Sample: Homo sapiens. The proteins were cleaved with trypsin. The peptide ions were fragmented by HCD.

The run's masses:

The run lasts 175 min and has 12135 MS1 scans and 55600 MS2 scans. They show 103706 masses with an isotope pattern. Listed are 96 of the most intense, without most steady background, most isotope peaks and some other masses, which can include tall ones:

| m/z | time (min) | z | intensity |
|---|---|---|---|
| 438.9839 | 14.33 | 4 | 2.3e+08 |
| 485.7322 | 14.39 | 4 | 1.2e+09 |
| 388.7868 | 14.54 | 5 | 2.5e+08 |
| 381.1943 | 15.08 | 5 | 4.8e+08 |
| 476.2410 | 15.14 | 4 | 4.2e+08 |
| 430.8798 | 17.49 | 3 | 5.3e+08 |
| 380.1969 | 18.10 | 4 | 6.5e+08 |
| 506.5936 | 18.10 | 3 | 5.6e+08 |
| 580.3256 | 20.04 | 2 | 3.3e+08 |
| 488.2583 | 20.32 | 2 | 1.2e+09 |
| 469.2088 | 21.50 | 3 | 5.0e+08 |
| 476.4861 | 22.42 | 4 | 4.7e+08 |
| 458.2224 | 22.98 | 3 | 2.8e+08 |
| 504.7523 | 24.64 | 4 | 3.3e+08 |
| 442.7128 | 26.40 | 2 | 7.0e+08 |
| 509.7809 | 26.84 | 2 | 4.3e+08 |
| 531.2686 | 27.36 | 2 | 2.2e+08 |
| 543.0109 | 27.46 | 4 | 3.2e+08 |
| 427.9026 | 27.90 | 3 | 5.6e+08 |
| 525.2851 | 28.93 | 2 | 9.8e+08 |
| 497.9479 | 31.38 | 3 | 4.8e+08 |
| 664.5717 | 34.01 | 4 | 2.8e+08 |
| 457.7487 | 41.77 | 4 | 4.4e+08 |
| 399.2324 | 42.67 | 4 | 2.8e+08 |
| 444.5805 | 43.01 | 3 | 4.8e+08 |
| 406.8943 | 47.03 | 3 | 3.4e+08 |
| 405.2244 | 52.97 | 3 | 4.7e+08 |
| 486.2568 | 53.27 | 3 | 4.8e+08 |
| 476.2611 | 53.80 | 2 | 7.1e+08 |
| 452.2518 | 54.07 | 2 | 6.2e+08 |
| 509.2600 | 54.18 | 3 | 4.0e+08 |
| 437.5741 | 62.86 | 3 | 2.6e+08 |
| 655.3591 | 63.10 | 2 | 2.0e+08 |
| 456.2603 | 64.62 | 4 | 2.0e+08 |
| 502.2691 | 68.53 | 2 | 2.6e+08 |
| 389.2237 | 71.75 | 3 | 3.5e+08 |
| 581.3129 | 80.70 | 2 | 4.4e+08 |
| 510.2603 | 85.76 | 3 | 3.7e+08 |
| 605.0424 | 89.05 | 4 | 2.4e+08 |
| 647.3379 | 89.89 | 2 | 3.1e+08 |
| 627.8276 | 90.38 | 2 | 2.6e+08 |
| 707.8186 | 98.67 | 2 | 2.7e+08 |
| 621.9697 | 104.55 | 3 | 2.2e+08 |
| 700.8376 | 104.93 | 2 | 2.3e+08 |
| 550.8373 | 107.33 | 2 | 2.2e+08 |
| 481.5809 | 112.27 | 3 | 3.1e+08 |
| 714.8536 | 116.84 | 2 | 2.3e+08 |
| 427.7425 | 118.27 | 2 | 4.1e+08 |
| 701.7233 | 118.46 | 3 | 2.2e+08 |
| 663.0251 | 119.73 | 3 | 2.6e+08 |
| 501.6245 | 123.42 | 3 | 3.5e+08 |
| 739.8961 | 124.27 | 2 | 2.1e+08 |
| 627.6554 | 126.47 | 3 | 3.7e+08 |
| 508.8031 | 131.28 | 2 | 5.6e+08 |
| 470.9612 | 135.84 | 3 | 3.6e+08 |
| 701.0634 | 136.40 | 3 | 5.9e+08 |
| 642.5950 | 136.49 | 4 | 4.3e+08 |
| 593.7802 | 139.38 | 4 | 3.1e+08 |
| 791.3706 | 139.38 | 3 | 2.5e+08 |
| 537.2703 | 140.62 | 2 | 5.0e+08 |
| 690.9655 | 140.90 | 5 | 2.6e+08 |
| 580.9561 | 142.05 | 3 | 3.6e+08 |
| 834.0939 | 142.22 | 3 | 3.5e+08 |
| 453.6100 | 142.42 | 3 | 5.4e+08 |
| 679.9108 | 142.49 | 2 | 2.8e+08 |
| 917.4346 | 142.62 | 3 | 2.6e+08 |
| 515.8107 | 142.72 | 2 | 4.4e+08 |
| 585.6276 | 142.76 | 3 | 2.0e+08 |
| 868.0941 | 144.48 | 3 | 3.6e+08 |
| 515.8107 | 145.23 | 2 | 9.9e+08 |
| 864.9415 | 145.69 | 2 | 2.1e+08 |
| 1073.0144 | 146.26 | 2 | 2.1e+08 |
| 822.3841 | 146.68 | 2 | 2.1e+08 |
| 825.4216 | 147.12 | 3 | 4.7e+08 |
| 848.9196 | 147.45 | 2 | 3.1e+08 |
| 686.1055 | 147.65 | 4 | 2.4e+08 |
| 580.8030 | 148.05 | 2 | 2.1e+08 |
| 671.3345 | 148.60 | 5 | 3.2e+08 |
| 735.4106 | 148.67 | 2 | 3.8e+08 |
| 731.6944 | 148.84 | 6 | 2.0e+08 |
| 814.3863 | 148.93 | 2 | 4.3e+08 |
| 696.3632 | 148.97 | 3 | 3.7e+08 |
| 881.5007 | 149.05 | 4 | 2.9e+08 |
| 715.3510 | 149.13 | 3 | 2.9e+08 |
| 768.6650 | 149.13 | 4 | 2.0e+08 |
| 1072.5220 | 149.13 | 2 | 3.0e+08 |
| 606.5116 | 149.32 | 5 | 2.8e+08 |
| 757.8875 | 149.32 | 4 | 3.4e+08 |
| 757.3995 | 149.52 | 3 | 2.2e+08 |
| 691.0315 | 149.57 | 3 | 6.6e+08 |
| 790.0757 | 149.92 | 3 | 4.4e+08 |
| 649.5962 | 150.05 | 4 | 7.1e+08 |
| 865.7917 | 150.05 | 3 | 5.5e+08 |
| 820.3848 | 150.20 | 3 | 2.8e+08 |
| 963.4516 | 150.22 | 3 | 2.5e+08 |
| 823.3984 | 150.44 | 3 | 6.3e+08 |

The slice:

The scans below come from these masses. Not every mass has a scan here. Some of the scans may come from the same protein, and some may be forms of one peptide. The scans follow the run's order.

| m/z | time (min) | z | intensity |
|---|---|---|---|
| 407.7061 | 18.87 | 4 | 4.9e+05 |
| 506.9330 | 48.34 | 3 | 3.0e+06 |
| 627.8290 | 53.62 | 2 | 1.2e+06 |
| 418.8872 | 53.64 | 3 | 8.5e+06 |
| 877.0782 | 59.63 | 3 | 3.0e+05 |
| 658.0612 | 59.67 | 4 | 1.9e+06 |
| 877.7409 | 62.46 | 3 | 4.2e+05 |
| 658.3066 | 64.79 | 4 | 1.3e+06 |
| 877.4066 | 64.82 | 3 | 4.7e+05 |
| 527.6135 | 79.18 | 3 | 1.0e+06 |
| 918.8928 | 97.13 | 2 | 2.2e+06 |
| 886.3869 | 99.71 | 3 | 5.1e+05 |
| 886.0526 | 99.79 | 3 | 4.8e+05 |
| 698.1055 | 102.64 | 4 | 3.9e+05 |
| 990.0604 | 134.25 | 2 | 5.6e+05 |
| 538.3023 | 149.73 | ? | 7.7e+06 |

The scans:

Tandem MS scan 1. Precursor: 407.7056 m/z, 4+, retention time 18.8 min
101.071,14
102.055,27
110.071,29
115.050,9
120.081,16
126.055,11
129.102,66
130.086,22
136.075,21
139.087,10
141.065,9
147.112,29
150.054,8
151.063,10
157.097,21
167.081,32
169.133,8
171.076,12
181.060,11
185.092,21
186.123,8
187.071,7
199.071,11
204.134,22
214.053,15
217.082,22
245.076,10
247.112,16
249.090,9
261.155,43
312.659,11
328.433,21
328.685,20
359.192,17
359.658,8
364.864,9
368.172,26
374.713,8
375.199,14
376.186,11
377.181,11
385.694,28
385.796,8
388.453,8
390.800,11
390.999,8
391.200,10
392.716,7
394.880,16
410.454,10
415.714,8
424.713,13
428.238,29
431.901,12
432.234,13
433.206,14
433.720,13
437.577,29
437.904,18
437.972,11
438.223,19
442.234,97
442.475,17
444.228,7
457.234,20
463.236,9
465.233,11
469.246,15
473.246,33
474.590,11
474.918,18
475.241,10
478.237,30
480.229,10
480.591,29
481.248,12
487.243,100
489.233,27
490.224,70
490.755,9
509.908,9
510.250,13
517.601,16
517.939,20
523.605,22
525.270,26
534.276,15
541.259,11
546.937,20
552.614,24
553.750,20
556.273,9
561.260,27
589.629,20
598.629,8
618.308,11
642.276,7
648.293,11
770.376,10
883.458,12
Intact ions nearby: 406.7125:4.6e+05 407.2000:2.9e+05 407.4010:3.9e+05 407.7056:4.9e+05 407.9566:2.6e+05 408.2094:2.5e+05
Candidate sequences:
#1 KGRSPDELPSAGGDGGK, 0.99
From: Protein diaphanous homolog 1 (DIAPH1, O60610)
Interpreted peaks: immonium E (102.06) | y1-H2O (129.10) | y1-NH3 (130.09) | y1 (147.11) | b2 (186.12) | y2 (204.13) | y3 (261.16) | b6-NH3 2+ (312.66) | y4 (376.19) | b7-NH3 2+ (377.18) | b7 2+ (385.69) | y5 (433.21) | b8-NH3 2+ (433.72) | b8 2+ (442.23) | y6 (490.22) | b9 2+ (490.76) | b10-H2O 2+ (525.27) | b10 2+ (534.28) | y7 (561.26) | b13-NH3 2+ (618.31) | y8 (648.29) | b7 (770.38) | b8 (883.46)

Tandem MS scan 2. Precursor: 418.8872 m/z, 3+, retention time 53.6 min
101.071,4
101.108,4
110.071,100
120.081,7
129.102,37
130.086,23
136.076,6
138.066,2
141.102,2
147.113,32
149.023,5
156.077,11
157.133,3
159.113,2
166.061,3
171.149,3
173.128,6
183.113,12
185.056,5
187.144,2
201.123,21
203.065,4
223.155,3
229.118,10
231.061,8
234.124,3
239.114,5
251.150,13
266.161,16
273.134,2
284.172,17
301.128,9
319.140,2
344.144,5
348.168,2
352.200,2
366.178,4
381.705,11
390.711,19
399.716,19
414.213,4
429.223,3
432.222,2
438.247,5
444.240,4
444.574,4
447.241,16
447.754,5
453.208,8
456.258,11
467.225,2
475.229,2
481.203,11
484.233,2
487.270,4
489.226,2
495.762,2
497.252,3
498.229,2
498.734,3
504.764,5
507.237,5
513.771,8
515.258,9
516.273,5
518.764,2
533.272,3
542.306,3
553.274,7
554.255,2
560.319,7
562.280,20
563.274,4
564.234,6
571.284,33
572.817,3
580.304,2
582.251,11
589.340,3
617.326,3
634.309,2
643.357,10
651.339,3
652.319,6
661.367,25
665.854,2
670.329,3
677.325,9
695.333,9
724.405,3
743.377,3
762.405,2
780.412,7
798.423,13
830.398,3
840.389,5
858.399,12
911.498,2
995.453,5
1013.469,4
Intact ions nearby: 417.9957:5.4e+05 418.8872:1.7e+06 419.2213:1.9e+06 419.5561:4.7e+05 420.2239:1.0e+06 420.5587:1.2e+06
Candidate sequences:
#1 LDDLHTLYHK, 0.99
From: Golgi-associated PDZ and coiled-coil motif-containing protein (GOPC, Q9HD26)
Interpreted peaks: immonium K (101.11) | immonium H (110.07) | y1-H2O (129.10) | y1-NH3 (130.09) | immonium Y (136.08) | y1 (147.11) | a2 (201.12) | internal DD-CO (203.07) | internal LH-CO (223.16) | b2 (229.12) | internal DD (231.06) | internal HT (239.11) | internal LH (251.15) | y2-H2O (266.16) | internal YH-CO (273.13) | y2 (284.17) | internal YH (301.13) | b3 (344.14) | b6 2+ (348.17) | internal LHT (352.20) | internal DLH (366.18) | y6-H2O 2+ (390.71) | y6 2+ (399.72) | internal LYH (414.21) | y3-H2O (429.22) | y7 2+ (456.26) | internal DLHT (467.23) | internal DDLH (481.20) | y8-H2O 2+ (504.76) | y8 2+ (513.77) | internal HTLY (515.26) | y4-H2O (542.31) | y4 (560.32) | y9-H2O 2+ (562.28) | y9 2+ (571.28) | y5-H2O (643.36) | y5 (661.37) | b6-H2O (677.33) | b6 (695.33) | y6-H2O (780.41) | y6 (798.42)

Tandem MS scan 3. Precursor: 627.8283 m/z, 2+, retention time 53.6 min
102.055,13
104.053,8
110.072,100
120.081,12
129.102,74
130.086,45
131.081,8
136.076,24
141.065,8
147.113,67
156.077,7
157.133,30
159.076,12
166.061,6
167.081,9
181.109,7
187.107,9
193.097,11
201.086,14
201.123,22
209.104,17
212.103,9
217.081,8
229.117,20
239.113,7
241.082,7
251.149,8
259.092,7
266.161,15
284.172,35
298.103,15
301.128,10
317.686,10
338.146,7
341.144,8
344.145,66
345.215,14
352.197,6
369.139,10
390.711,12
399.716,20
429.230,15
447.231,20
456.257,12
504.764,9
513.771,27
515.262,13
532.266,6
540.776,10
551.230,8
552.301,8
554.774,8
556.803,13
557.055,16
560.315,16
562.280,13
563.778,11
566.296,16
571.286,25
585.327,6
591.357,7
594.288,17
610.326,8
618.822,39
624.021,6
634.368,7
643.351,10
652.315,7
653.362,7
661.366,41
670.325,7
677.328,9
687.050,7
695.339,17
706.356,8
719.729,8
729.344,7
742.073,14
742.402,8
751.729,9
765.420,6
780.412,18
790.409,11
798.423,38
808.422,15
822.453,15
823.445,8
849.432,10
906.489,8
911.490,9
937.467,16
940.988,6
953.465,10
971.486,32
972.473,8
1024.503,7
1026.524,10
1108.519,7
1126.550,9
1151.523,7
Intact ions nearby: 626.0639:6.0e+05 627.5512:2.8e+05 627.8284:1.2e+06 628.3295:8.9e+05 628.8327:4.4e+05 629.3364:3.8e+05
The same neutral mass as scan 2, in a different charge state and at about the same time. The peaks in common include that scan's y2, y4, y5, y6, y6 2+, y7 2+, y8 2+ and y9 2+.
Candidate sequences:
#1 LDDLHTLYHK, 0.99
From: Golgi-associated PDZ and coiled-coil motif-containing protein (GOPC, Q9HD26)
Interpreted peaks: immonium H (110.07) | y1-H2O (129.10) | y1-NH3 (130.09) | immonium Y (136.08) | y1 (147.11) | a2 (201.12) | b2 (229.12) | internal HT (239.11) | internal LH (251.15) | y2-H2O (266.16) | y2 (284.17) | internal YH (301.13) | b3 (344.15) | internal LHT (352.20) | y6-H2O 2+ (390.71) | y6 2+ (399.72) | y3 (447.23) | y7 2+ (456.26) | y8-H2O 2+ (504.76) | y8 2+ (513.77) | internal HTLY (515.26) | b9 2+ (554.77) | y4 (560.32) | y9-H2O 2+ (562.28) | a5 (566.30) | y9 2+ (571.29) | b5 (594.29) | p-H2O 2+ (618.82) | y5-H2O (643.35) | y5 (661.37) | b6-H2O (677.33) | b6 (695.34) | y6-H2O (780.41) | b7-H2O (790.41) | y6 (798.42) | b7 (808.42) | b8-H2O (953.47) | b8 (971.49) | y8 (1026.52)

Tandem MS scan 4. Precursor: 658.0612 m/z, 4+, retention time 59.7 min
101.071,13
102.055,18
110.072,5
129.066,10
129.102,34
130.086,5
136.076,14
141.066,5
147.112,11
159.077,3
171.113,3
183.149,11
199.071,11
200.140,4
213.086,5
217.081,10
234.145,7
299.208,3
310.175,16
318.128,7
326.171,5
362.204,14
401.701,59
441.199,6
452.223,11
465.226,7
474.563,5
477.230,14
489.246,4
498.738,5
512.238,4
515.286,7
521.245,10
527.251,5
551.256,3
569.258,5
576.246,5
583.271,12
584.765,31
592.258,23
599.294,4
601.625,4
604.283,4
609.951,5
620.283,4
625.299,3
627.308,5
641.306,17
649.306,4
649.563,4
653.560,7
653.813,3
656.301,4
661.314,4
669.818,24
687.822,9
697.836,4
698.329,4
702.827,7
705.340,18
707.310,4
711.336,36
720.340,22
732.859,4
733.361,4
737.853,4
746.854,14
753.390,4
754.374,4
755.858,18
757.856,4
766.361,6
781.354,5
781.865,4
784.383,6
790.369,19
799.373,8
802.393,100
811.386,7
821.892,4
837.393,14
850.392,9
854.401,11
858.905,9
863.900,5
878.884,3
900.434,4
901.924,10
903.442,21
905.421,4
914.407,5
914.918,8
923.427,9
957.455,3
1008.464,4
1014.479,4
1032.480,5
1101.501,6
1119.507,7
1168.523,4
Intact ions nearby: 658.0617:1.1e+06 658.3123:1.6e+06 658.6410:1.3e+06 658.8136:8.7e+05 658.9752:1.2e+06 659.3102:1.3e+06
Candidate sequences:
#1 KAVTDTHENGDLGTASETPLDDGASK, 0.99
From: Golgi-associated PDZ and coiled-coil motif-containing protein (GOPC, Q9HD26)
Interpreted peaks: internal GA-CO (101.07) | immonium E (102.06) | immonium H (110.07) | internal GA (129.07) | y1-H2O (129.10) | y1-NH3 (130.09) | internal GT-H2O (141.07) | y1 (147.11) | internal GT (159.08) | internal AV (171.11) | internal TD-H2O (199.07) | b2 (200.14) | internal TD (217.08) | y2 (234.15) | b3 (299.21) | internal TDT (318.13) | internal PLD (326.17) | y4 (362.20) | y8 2+ (401.70) | internal PLDD (441.20) | y9 2+ (452.22) | y5 (477.23) | b9 2+ (498.74) | b5 (515.29) | b10 2+ (527.25) | y11-H2O 2+ (551.26) | internal PLDDGA (569.26) | b11-NH3 2+ (576.25) | b11 2+ (584.77) | y6 (592.26) | b18 3+ (609.95) | b12 2+ (641.31) | p-H2O 4+ (653.56) | p-H2O 4+ M+1 (653.81) | b13 2+ (669.82) | y7 (705.34) | b14-H2O 2+ (711.34) | b14 2+ (720.34) | b15-H2O 2+ (746.85) | b7 (753.39) | b15 2+ (755.86) | y8-H2O (784.38) | b16-H2O 2+ (790.37) | b16 2+ (799.37) | y8 (802.39) | b17 2+ (863.90) | y9 (903.44) | b18-H2O 2+ (905.42) | y10-H2O (1014.48) | y10 (1032.48) | y11-H2O (1101.50) | y11 (1119.51) | b11 (1168.52)

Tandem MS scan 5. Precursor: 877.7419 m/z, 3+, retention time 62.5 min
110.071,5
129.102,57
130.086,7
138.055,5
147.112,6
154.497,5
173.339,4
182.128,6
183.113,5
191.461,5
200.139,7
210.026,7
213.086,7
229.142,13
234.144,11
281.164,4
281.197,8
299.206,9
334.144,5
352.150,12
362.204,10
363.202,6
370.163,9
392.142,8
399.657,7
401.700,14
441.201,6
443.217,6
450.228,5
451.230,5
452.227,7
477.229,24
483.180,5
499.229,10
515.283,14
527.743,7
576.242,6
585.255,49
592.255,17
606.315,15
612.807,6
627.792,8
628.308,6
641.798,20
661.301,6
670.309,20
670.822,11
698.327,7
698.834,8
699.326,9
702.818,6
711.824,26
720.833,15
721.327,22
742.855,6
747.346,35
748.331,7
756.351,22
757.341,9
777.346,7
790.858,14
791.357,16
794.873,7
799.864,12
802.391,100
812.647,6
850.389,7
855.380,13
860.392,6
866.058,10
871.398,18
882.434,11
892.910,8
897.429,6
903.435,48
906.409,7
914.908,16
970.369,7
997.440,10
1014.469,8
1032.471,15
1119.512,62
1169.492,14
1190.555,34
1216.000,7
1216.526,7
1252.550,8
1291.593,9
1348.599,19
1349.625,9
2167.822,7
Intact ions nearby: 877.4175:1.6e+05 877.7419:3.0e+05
Candidate sequences:
#1 KAVTDTHEN[+0.9840]GDLGTASETPLDDGASK as its M+1 isotope, 0.90
From: Golgi-associated PDZ and coiled-coil motif-containing protein (GOPC, Q9HD26)
Interpreted peaks: immonium H (110.07) | y1-H2O (129.10) | y1-NH3 (130.09) | y1 (147.11) | b2-H2O (182.13) | b2-NH3 (183.11) | b2 (200.14) | y2 (234.14) | b3-H2O (281.20) | b3 (299.21) | y4 (362.20) | y8 2+ (401.70) | y9-H2O 2+ (443.22) | y9 2+ (452.23) | y5 (477.23) | internal DTHE (483.18) | b9 2+ (499.23) | b5 (515.28) | b10 2+ (527.74) | b11-H2O 2+ (576.24) | b11 2+ (585.26) | y6 (592.26) | b12 2+ (641.80) | b13-H2O 2+ (661.30) | b13 2+ (670.31) | b14-H2O 2+ (711.82) | b14 2+ (720.83) | b15-H2O 2+ (747.35) | b15 2+ (756.35) | b16-H2O 2+ (790.86) | b16-NH3 2+ (791.36) | b16 2+ (799.86) | y8 (802.39) | b17-H2O 2+ (855.38) | p-H2O 3+ (871.40) | b8 (882.43) | y9 (903.44) | b18-NH3 2+ (906.41) | b18 2+ (914.91) | b9 (997.44) | y10-H2O (1014.47) | y10 (1032.47) | y11 (1119.51) | b11 (1169.49) | y12 (1190.56) | y13 (1291.59) | y14 (1348.60)

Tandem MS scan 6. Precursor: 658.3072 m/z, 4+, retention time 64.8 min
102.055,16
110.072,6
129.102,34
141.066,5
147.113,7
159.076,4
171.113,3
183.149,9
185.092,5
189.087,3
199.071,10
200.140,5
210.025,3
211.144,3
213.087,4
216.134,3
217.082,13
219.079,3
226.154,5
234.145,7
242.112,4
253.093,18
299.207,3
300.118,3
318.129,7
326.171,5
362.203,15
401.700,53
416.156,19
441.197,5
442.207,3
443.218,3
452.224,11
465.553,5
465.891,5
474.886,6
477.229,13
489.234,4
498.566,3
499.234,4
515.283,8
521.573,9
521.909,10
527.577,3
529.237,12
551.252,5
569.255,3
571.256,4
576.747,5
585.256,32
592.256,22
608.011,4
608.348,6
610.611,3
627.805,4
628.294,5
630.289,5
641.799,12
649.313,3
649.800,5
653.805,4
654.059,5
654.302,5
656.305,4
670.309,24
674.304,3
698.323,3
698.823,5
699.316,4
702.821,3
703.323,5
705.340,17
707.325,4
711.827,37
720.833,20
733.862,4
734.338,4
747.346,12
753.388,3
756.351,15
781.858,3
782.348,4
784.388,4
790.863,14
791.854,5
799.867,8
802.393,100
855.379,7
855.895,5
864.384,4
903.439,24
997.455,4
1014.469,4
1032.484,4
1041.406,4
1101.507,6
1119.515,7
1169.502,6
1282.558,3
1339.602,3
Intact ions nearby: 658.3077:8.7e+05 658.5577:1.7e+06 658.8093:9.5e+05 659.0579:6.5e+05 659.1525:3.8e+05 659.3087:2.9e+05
Compared with scan 4, the neutral mass is about 0.98 Da heavier. Shared peaks include that scan's y6, y7, y8, y8 2+, y9, y9 2+, y10 and y11. Shifted by that mass, divided by the ion's charge: that scan's b9 2+ to 499.23, b11 to 1169.50, b11 2+ to 585.26, b12 2+ to 641.80, b13 2+ to 670.31.
Candidate sequences:
#1 KAVTDTHEN[+0.9840]GDLGTASETPLDDGASK, 0.95
From: Golgi-associated PDZ and coiled-coil motif-containing protein (GOPC, Q9HD26)
Interpreted peaks: immonium E (102.06) | immonium H (110.07) | y1-H2O (129.10) | internal GT-H2O (141.07) | y1 (147.11) | internal GT (159.08) | internal AV (171.11) | internal PL-CO (183.15) | internal TD-CO (189.09) | internal TD-H2O (199.07) | b2 (200.14) | internal PL (211.14) | y2-H2O (216.13) | internal TD (217.08) | y2 (234.15) | b3 (299.21) | internal TDT-H2O (300.12) | internal TDT (318.13) | internal PLD (326.17) | y4 (362.20) | y8 2+ (401.70) | internal PLDD (441.20) | y9-H2O 2+ (443.22) | y9 2+ (452.22) | y5 (477.23) | b9 2+ (499.23) | b5 (515.28) | y11-H2O 2+ (551.25) | internal PLDDGA (569.26) | b11-NH3 2+ (576.75) | b11 2+ (585.26) | y6 (592.26) | b12 2+ (641.80) | p-H2O 4+ (653.81) | p-H2O 4+ M+1 (654.06) | b13 2+ (670.31) | y7 (705.34) | b14-H2O 2+ (711.83) | b14 2+ (720.83) | b15-H2O 2+ (747.35) | b7 (753.39) | b15 2+ (756.35) | y8-H2O (784.39) | b16-H2O 2+ (790.86) | b16 2+ (799.87) | y8 (802.39) | b17-H2O 2+ (855.38) | b17 2+ (864.38) | y9 (903.44) | b9 (997.46) | y10-H2O (1014.47) | y10 (1032.48) | y11-H2O (1101.51) | y11 (1119.52) | b11 (1169.50) | b13 (1339.60)

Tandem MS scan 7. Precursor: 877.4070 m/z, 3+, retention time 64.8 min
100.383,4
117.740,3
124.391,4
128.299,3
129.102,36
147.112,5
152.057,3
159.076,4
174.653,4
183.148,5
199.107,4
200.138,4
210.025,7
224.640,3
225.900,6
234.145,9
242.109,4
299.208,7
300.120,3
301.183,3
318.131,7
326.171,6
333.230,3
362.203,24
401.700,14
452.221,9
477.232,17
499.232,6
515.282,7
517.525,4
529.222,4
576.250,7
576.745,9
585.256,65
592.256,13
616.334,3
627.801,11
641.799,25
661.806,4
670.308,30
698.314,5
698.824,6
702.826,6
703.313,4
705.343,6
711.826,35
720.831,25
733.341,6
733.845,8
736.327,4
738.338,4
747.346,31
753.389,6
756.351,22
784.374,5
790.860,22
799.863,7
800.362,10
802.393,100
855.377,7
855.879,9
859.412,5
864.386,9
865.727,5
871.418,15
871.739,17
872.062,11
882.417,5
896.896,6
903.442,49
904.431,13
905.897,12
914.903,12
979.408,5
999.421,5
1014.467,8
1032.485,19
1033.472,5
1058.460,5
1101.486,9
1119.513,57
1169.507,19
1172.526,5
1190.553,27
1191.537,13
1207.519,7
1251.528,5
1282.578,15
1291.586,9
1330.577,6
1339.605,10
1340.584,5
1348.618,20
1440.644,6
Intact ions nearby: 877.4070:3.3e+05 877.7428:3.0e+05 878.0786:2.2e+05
Same neutral mass as scan 6, in a different charge state and at about the same time. Recurring here: that scan's y6, y7, y8, y8 2+, y9, y9 2+, y10 and y11.
Candidate sequences:
#1 KAVTDTHEN[+0.9840]GDLGTASETPLDDGASK, 0.98
From: Golgi-associated PDZ and coiled-coil motif-containing protein (GOPC, Q9HD26)
Interpreted peaks: y1-H2O (129.10) | y1 (147.11) | internal GT (159.08) | internal TP (199.11) | b2 (200.14) | y2 (234.15) | b3 (299.21) | internal TDT-H2O (300.12) | internal TDT (318.13) | internal PLD (326.17) | y4 (362.20) | y8 2+ (401.70) | y9 2+ (452.22) | y5 (477.23) | b9 2+ (499.23) | b5 (515.28) | b11-H2O 2+ (576.25) | b11-NH3 2+ (576.75) | b11 2+ (585.26) | y6 (592.26) | b6 (616.33) | b12 2+ (641.80) | b13-NH3 2+ (661.81) | b13 2+ (670.31) | y7 (705.34) | b14-H2O 2+ (711.83) | b14 2+ (720.83) | b15-H2O 2+ (747.35) | b7 (753.39) | b15 2+ (756.35) | y8-H2O (784.37) | b16-H2O 2+ (790.86) | b16 2+ (799.86) | b16 2+ M+1 (800.36) | y8 (802.39) | b17-H2O 2+ (855.38) | b17-NH3 2+ (855.88) | b17 2+ (864.39) | p-NH3 3+ (871.74) | b8 (882.42) | y9 (903.44) | b18-H2O 2+ (905.90) | b18 2+ (914.90) | y20-NH3 2+ (999.42) | y10-H2O (1014.47) | y10 (1032.49) | y21 2+ (1058.46) | y11-H2O (1101.49) | y11 (1119.51) | b11 (1169.51) | y12-H2O (1172.53) | y12 (1190.55) | y24-NH3 2+ (1207.52) | b12 (1282.58) | y13 (1291.59) | b13 (1339.61) | y14 (1348.62) | b14 (1440.64)

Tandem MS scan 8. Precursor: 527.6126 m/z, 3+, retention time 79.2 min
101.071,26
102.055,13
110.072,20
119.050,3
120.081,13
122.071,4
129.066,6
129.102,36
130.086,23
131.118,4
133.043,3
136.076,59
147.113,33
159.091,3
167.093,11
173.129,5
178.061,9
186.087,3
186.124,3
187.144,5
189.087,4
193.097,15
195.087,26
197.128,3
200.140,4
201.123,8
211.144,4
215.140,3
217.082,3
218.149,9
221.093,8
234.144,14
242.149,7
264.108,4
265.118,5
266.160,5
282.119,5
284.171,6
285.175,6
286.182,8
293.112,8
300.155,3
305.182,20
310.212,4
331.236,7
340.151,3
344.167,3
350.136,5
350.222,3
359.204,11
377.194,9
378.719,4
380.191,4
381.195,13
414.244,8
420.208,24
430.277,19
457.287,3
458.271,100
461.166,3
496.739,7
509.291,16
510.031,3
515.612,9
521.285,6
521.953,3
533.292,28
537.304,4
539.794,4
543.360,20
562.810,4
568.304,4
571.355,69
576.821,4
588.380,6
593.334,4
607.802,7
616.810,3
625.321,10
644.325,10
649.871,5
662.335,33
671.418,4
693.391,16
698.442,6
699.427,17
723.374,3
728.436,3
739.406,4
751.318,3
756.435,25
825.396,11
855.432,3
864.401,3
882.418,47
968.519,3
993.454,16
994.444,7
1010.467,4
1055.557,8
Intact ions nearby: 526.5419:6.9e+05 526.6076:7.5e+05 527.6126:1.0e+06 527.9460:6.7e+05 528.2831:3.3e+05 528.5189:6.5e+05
Candidate sequences:
#1 RTTVLQGYEIDASK, 0.99
From: Teneurin-4 (TENM4, Q6N022)
Interpreted peaks: immonium Q (101.07) | immonium E (102.06) | y1-H2O (129.10) | y1-NH3 (130.09) | immonium Y (136.08) | y1 (147.11) | internal TV-CO (173.13) | internal QG (186.09) | internal GY-CO (193.10) | internal TV (201.12) | internal GY (221.09) | y2 (234.14) | internal LQ (242.15) | internal YE-CO (265.12) | b5 2+ (286.18) | internal YE (293.11) | internal IDA (300.16) | y3 (305.18) | internal GYE (350.14) | b3 (359.20) | b7 2+ (378.72) | y4 (420.21) | a4 (430.28) | b4 (458.27) | y9-H2O 2+ (496.74) | y5 (533.29) | a5 (543.36) | b5 (571.36) | y6-H2O (644.33) | y6 (662.34) | a7 (728.44) | b7-NH3 (739.41) | b7 (756.44) | y7 (825.40) | y8-H2O (864.40) | y8 (882.42) | y9-NH3 (993.45)

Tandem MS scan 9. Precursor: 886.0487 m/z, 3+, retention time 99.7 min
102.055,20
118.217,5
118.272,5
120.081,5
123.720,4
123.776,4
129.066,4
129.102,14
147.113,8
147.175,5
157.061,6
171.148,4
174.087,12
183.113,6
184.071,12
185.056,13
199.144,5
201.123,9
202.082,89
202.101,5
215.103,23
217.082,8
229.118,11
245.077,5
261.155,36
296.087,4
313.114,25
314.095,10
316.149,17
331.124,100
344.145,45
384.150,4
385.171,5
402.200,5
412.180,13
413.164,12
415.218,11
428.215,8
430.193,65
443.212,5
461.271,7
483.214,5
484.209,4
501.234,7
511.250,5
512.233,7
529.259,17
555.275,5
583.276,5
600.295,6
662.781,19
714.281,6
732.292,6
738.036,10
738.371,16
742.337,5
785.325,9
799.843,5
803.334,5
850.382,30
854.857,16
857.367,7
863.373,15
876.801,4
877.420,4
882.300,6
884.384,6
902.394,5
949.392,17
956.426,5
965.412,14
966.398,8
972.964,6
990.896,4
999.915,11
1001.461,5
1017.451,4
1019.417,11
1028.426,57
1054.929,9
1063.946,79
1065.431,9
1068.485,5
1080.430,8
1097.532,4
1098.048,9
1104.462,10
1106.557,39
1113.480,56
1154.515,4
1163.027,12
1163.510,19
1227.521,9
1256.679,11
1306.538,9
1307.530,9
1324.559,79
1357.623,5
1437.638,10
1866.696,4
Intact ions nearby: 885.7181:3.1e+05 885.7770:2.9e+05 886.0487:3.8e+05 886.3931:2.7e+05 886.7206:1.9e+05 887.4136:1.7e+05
Candidate sequences:
#1 NSEVVAGTGDQC[+57.0215]LPFDDTRC[+57.0215]GDGGK as its M+1 isotope, 0.99
From: Teneurin-4 (TENM4, Q6N022)
Interpreted peaks: immonium E (102.06) | immonium F (120.08) | internal AG (129.07) | y1-H2O (129.10) | y1 (147.11) | internal VV-CO (171.15) | a2 (174.09) | b2-H2O (184.07) | b2-NH3 (185.06) | internal VV (199.14) | internal EV-CO (201.12) | b2 (202.08) | internal SE (217.08) | internal EV (229.12) | y3 (261.16) | b3-H2O (313.11) | b3-NH3 (314.10) | internal SEV (316.15) | b3 (331.12) | a4 (402.20) | b4-H2O (412.18) | b4-NH3 (413.16) | internal SEVV (415.22) | b4 (430.19) | b5-H2O (511.25) | b5-NH3 (512.23) | b5 (529.26) | b6-NH3 (583.28) | b6 (600.30) | y12 2+ (662.78) | y8 (850.38) | y15-NH3 2+ (854.86) | y15 2+ (863.37) | y17 2+ (949.39) | y9 (965.41) | y18 2+ (999.92) | y19-H2O 2+ (1019.42) | y19 2+ (1028.43) | y20 2+ (1063.95) | y10 (1080.43) | y21 2+ (1113.48) | y12-H2O (1306.54) | y12-NH3 (1307.53) | y12 (1324.56) | y13 (1437.64)

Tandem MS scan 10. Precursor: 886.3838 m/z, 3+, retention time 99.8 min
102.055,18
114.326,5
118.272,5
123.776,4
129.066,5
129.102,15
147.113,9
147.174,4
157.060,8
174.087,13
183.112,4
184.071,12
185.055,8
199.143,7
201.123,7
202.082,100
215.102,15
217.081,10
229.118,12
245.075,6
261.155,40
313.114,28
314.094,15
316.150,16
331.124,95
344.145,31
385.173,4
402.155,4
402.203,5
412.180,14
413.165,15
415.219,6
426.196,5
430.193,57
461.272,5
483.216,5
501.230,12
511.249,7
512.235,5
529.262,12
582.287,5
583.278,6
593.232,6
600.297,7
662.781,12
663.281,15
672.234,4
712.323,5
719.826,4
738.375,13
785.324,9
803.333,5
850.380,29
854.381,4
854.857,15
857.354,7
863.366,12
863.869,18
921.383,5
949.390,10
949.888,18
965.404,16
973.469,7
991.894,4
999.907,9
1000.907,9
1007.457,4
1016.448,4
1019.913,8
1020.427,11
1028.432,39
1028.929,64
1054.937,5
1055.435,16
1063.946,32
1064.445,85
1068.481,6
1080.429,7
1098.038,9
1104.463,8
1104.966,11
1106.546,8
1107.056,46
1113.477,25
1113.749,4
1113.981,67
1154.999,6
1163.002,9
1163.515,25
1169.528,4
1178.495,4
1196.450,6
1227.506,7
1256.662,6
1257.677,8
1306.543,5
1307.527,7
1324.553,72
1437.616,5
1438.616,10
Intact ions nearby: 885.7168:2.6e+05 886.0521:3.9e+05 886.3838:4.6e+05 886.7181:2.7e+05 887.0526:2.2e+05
Candidate sequences:
#1 NSEVVAGTGDQC[+57.0215]LPFDDTRC[+57.0215]GDGGK as its M+2 isotope, 0.98
From: Teneurin-4 (TENM4, Q6N022)
Interpreted peaks: immonium E (102.06) | internal AG (129.07) | y1-H2O (129.10) | y1 (147.11) | a2 (174.09) | b2-H2O (184.07) | b2-NH3 (185.06) | internal VV (199.14) | internal EV-CO (201.12) | b2 (202.08) | internal SE (217.08) | internal EV (229.12) | y3 (261.16) | b3-H2O (313.11) | b3-NH3 (314.09) | internal SEV (316.15) | b3 (331.12) | b4-H2O (412.18) | b4-NH3 (413.17) | internal SEVV (415.22) | b4 (430.19) | b5-H2O (511.25) | b5-NH3 (512.24) | b5 (529.26) | b6-H2O (582.29) | b6-NH3 (583.28) | y6 (593.23) | b6 (600.30) | y12 2+ (662.78) | y12 2+ M+1 (663.28) | y8 (850.38) | y15-NH3 2+ (854.86) | y15 2+ (863.37) | y15 2+ M+1 (863.87) | y17 2+ (949.39) | y17 2+ M+1 (949.89) | y9 (965.40) | y18 2+ (999.91) | y19-NH3 2+ (1019.91) | y19 2+ (1028.43) | y19 2+ M+1 (1028.93) | y20-H2O 2+ (1054.94) | y20-NH3 2+ (1055.44) | y20 2+ (1063.95) | y20 2+ M+1 (1064.45) | y10 (1080.43) | y21-H2O 2+ (1104.46) | y21-NH3 2+ (1104.97) | y21 2+ (1113.48) | y21 2+ M+1 (1113.98) | y22 2+ (1163.00) | y11 (1227.51) | y12-H2O (1306.54) | y12-NH3 (1307.53) | y12 (1324.55)

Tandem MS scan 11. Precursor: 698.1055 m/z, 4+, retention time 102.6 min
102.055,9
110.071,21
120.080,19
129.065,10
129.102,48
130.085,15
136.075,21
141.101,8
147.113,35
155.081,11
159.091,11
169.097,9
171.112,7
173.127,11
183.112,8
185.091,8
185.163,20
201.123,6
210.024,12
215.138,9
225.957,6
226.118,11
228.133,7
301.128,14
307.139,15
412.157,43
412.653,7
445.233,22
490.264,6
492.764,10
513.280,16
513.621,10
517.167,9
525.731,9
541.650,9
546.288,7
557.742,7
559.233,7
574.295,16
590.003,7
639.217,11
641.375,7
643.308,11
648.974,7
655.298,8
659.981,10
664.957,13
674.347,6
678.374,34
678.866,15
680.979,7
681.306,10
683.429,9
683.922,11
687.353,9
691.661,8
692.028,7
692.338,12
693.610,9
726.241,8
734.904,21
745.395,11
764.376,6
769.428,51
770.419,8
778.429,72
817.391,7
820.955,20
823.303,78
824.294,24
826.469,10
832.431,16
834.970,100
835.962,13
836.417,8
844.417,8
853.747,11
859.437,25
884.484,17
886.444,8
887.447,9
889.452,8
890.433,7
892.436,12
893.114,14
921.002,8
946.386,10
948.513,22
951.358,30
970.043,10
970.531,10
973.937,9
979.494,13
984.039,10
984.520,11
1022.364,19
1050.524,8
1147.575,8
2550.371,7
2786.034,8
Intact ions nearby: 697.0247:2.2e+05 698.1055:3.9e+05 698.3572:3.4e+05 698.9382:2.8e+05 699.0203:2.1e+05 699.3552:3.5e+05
Candidate sequences:
#1 INRIRQVTTSGEISLVAGAPSGC[+57.0215]DC[+57.0215]K, 0.90
From: Teneurin-4 (TENM4, Q6N022)
Interpreted peaks: immonium E (102.06) | y1-H2O (129.10) | y1-NH3 (130.09) | y1 (147.11) | internal GAP (226.12) | b2 (228.13) | y2 (307.14) | y7 2+ (412.16) | internal PSGC[+57.0215]D (517.17) | b16 3+ (590.00) | y5 (639.22) | b12 2+ (678.37) | p-H2O 4+ (693.61) | y6 (726.24) | b13 2+ (734.90) | b14-H2O 2+ (769.43) | b14 2+ (778.43) | y7 (823.30) | b15-NH3 2+ (826.47) | b15 2+ (834.97) | b18 2+ (948.51) | y9 (951.36) | b19 2+ (984.04)

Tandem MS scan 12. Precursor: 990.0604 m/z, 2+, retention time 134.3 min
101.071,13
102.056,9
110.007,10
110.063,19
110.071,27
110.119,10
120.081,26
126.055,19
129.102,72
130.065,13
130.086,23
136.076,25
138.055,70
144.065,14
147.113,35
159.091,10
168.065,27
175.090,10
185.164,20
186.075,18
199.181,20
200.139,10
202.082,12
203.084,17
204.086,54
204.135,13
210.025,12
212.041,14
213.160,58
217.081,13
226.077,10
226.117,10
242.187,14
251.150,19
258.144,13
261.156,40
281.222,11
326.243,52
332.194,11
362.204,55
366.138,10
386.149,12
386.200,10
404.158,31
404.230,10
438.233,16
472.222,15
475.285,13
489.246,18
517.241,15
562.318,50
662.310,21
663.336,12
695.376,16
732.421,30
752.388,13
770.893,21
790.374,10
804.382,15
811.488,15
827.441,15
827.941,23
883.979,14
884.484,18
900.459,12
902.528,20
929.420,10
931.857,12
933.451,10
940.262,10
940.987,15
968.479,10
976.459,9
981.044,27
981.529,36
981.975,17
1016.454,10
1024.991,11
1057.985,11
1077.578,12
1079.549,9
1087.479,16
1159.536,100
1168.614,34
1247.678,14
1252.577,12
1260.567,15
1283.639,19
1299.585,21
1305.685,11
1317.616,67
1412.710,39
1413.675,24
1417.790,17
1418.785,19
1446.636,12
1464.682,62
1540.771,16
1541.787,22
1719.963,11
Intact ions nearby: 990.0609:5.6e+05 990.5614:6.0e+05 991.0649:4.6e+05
Candidate sequences:
#1 VLLLKEDHEGLGISITGGK, 0.99
From: Golgi-associated PDZ and coiled-coil motif-containing protein (GOPC, Q9HD26)
Interpreted peaks: immonium E (102.06) | immonium H (110.07) | y1-H2O (129.10) | y1-NH3 (130.09) | y1 (147.11) | a2 (185.16) | y2 (204.14) | b2 (213.16) | internal GIS (258.14) | y3 (261.16) | b3 (326.24) | y4 (362.20) | y5 (475.29) | y6 (562.32) | y8 (732.42) | y15 2+ (770.89) | b7 (811.49) | y16 2+ (827.44) | y16 2+ M+1 (827.94) | y17 2+ (883.98) | y17 2+ M+1 (884.48) | y10 (902.53) | p-H2O 2+ (981.04) | p-NH3 2+ (981.53) | b9 (1077.58) | y12 (1168.61) | b11 (1247.68) | y13 (1283.64) | y14 (1412.71) | b13 (1417.79) | b13 M+1 (1418.79) | y15 (1540.77) | y15 M+1 (1541.79)

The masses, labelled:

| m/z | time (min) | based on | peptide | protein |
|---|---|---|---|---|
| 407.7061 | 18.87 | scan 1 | KGRSPDELPSAGGDGGK | DIAPH1 |
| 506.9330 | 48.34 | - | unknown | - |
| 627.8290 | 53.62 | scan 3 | LDDLHTLYHK | GOPC |
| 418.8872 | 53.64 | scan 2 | LDDLHTLYHK | GOPC |
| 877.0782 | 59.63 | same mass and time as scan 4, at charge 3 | KAVTDTHENGDLGTASETPLDDGASK | GOPC |
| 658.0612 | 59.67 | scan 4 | KAVTDTHENGDLGTASETPLDDGASK | GOPC |
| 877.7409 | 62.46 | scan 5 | KAVTDTHEN[+0.9840]GDLGTASETPLDDGASK as its M+1 isotope | GOPC |
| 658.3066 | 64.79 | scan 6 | KAVTDTHEN[+0.9840]GDLGTASETPLDDGASK | GOPC |
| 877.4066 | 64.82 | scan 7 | KAVTDTHEN[+0.9840]GDLGTASETPLDDGASK | GOPC |
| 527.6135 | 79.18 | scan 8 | RTTVLQGYEIDASK | TENM4 |
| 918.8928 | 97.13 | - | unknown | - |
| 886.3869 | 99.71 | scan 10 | NSEVVAGTGDQC[+57.0215]LPFDDTRC[+57.0215]GDGGK as its M+2 isotope | TENM4 |
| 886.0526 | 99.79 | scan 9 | NSEVVAGTGDQC[+57.0215]LPFDDTRC[+57.0215]GDGGK as its M+1 isotope | TENM4 |
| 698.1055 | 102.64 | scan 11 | INRIRQVTTSGEISLVAGAPSGC[+57.0215]DC[+57.0215]K | TENM4 |
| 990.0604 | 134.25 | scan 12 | VLLLKEDHEGLGISITGGK | GOPC |
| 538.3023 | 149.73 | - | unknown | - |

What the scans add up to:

- Scans 2, 3, 4, 5, 6, 7 and 12: 3 peptides of Golgi-associated PDZ and coiled-coil motif-containing protein (GOPC, Q9HD26). These scans cover residues 289-307 and 424-459 of its 462 residues.
- Scans 8, 9, 10 and 11: 3 peptides of Teneurin-4 (TENM4, Q6N022). These scans cover residues 1154-1167, 1317-1341 and 1491-1516 of its 2769 residues.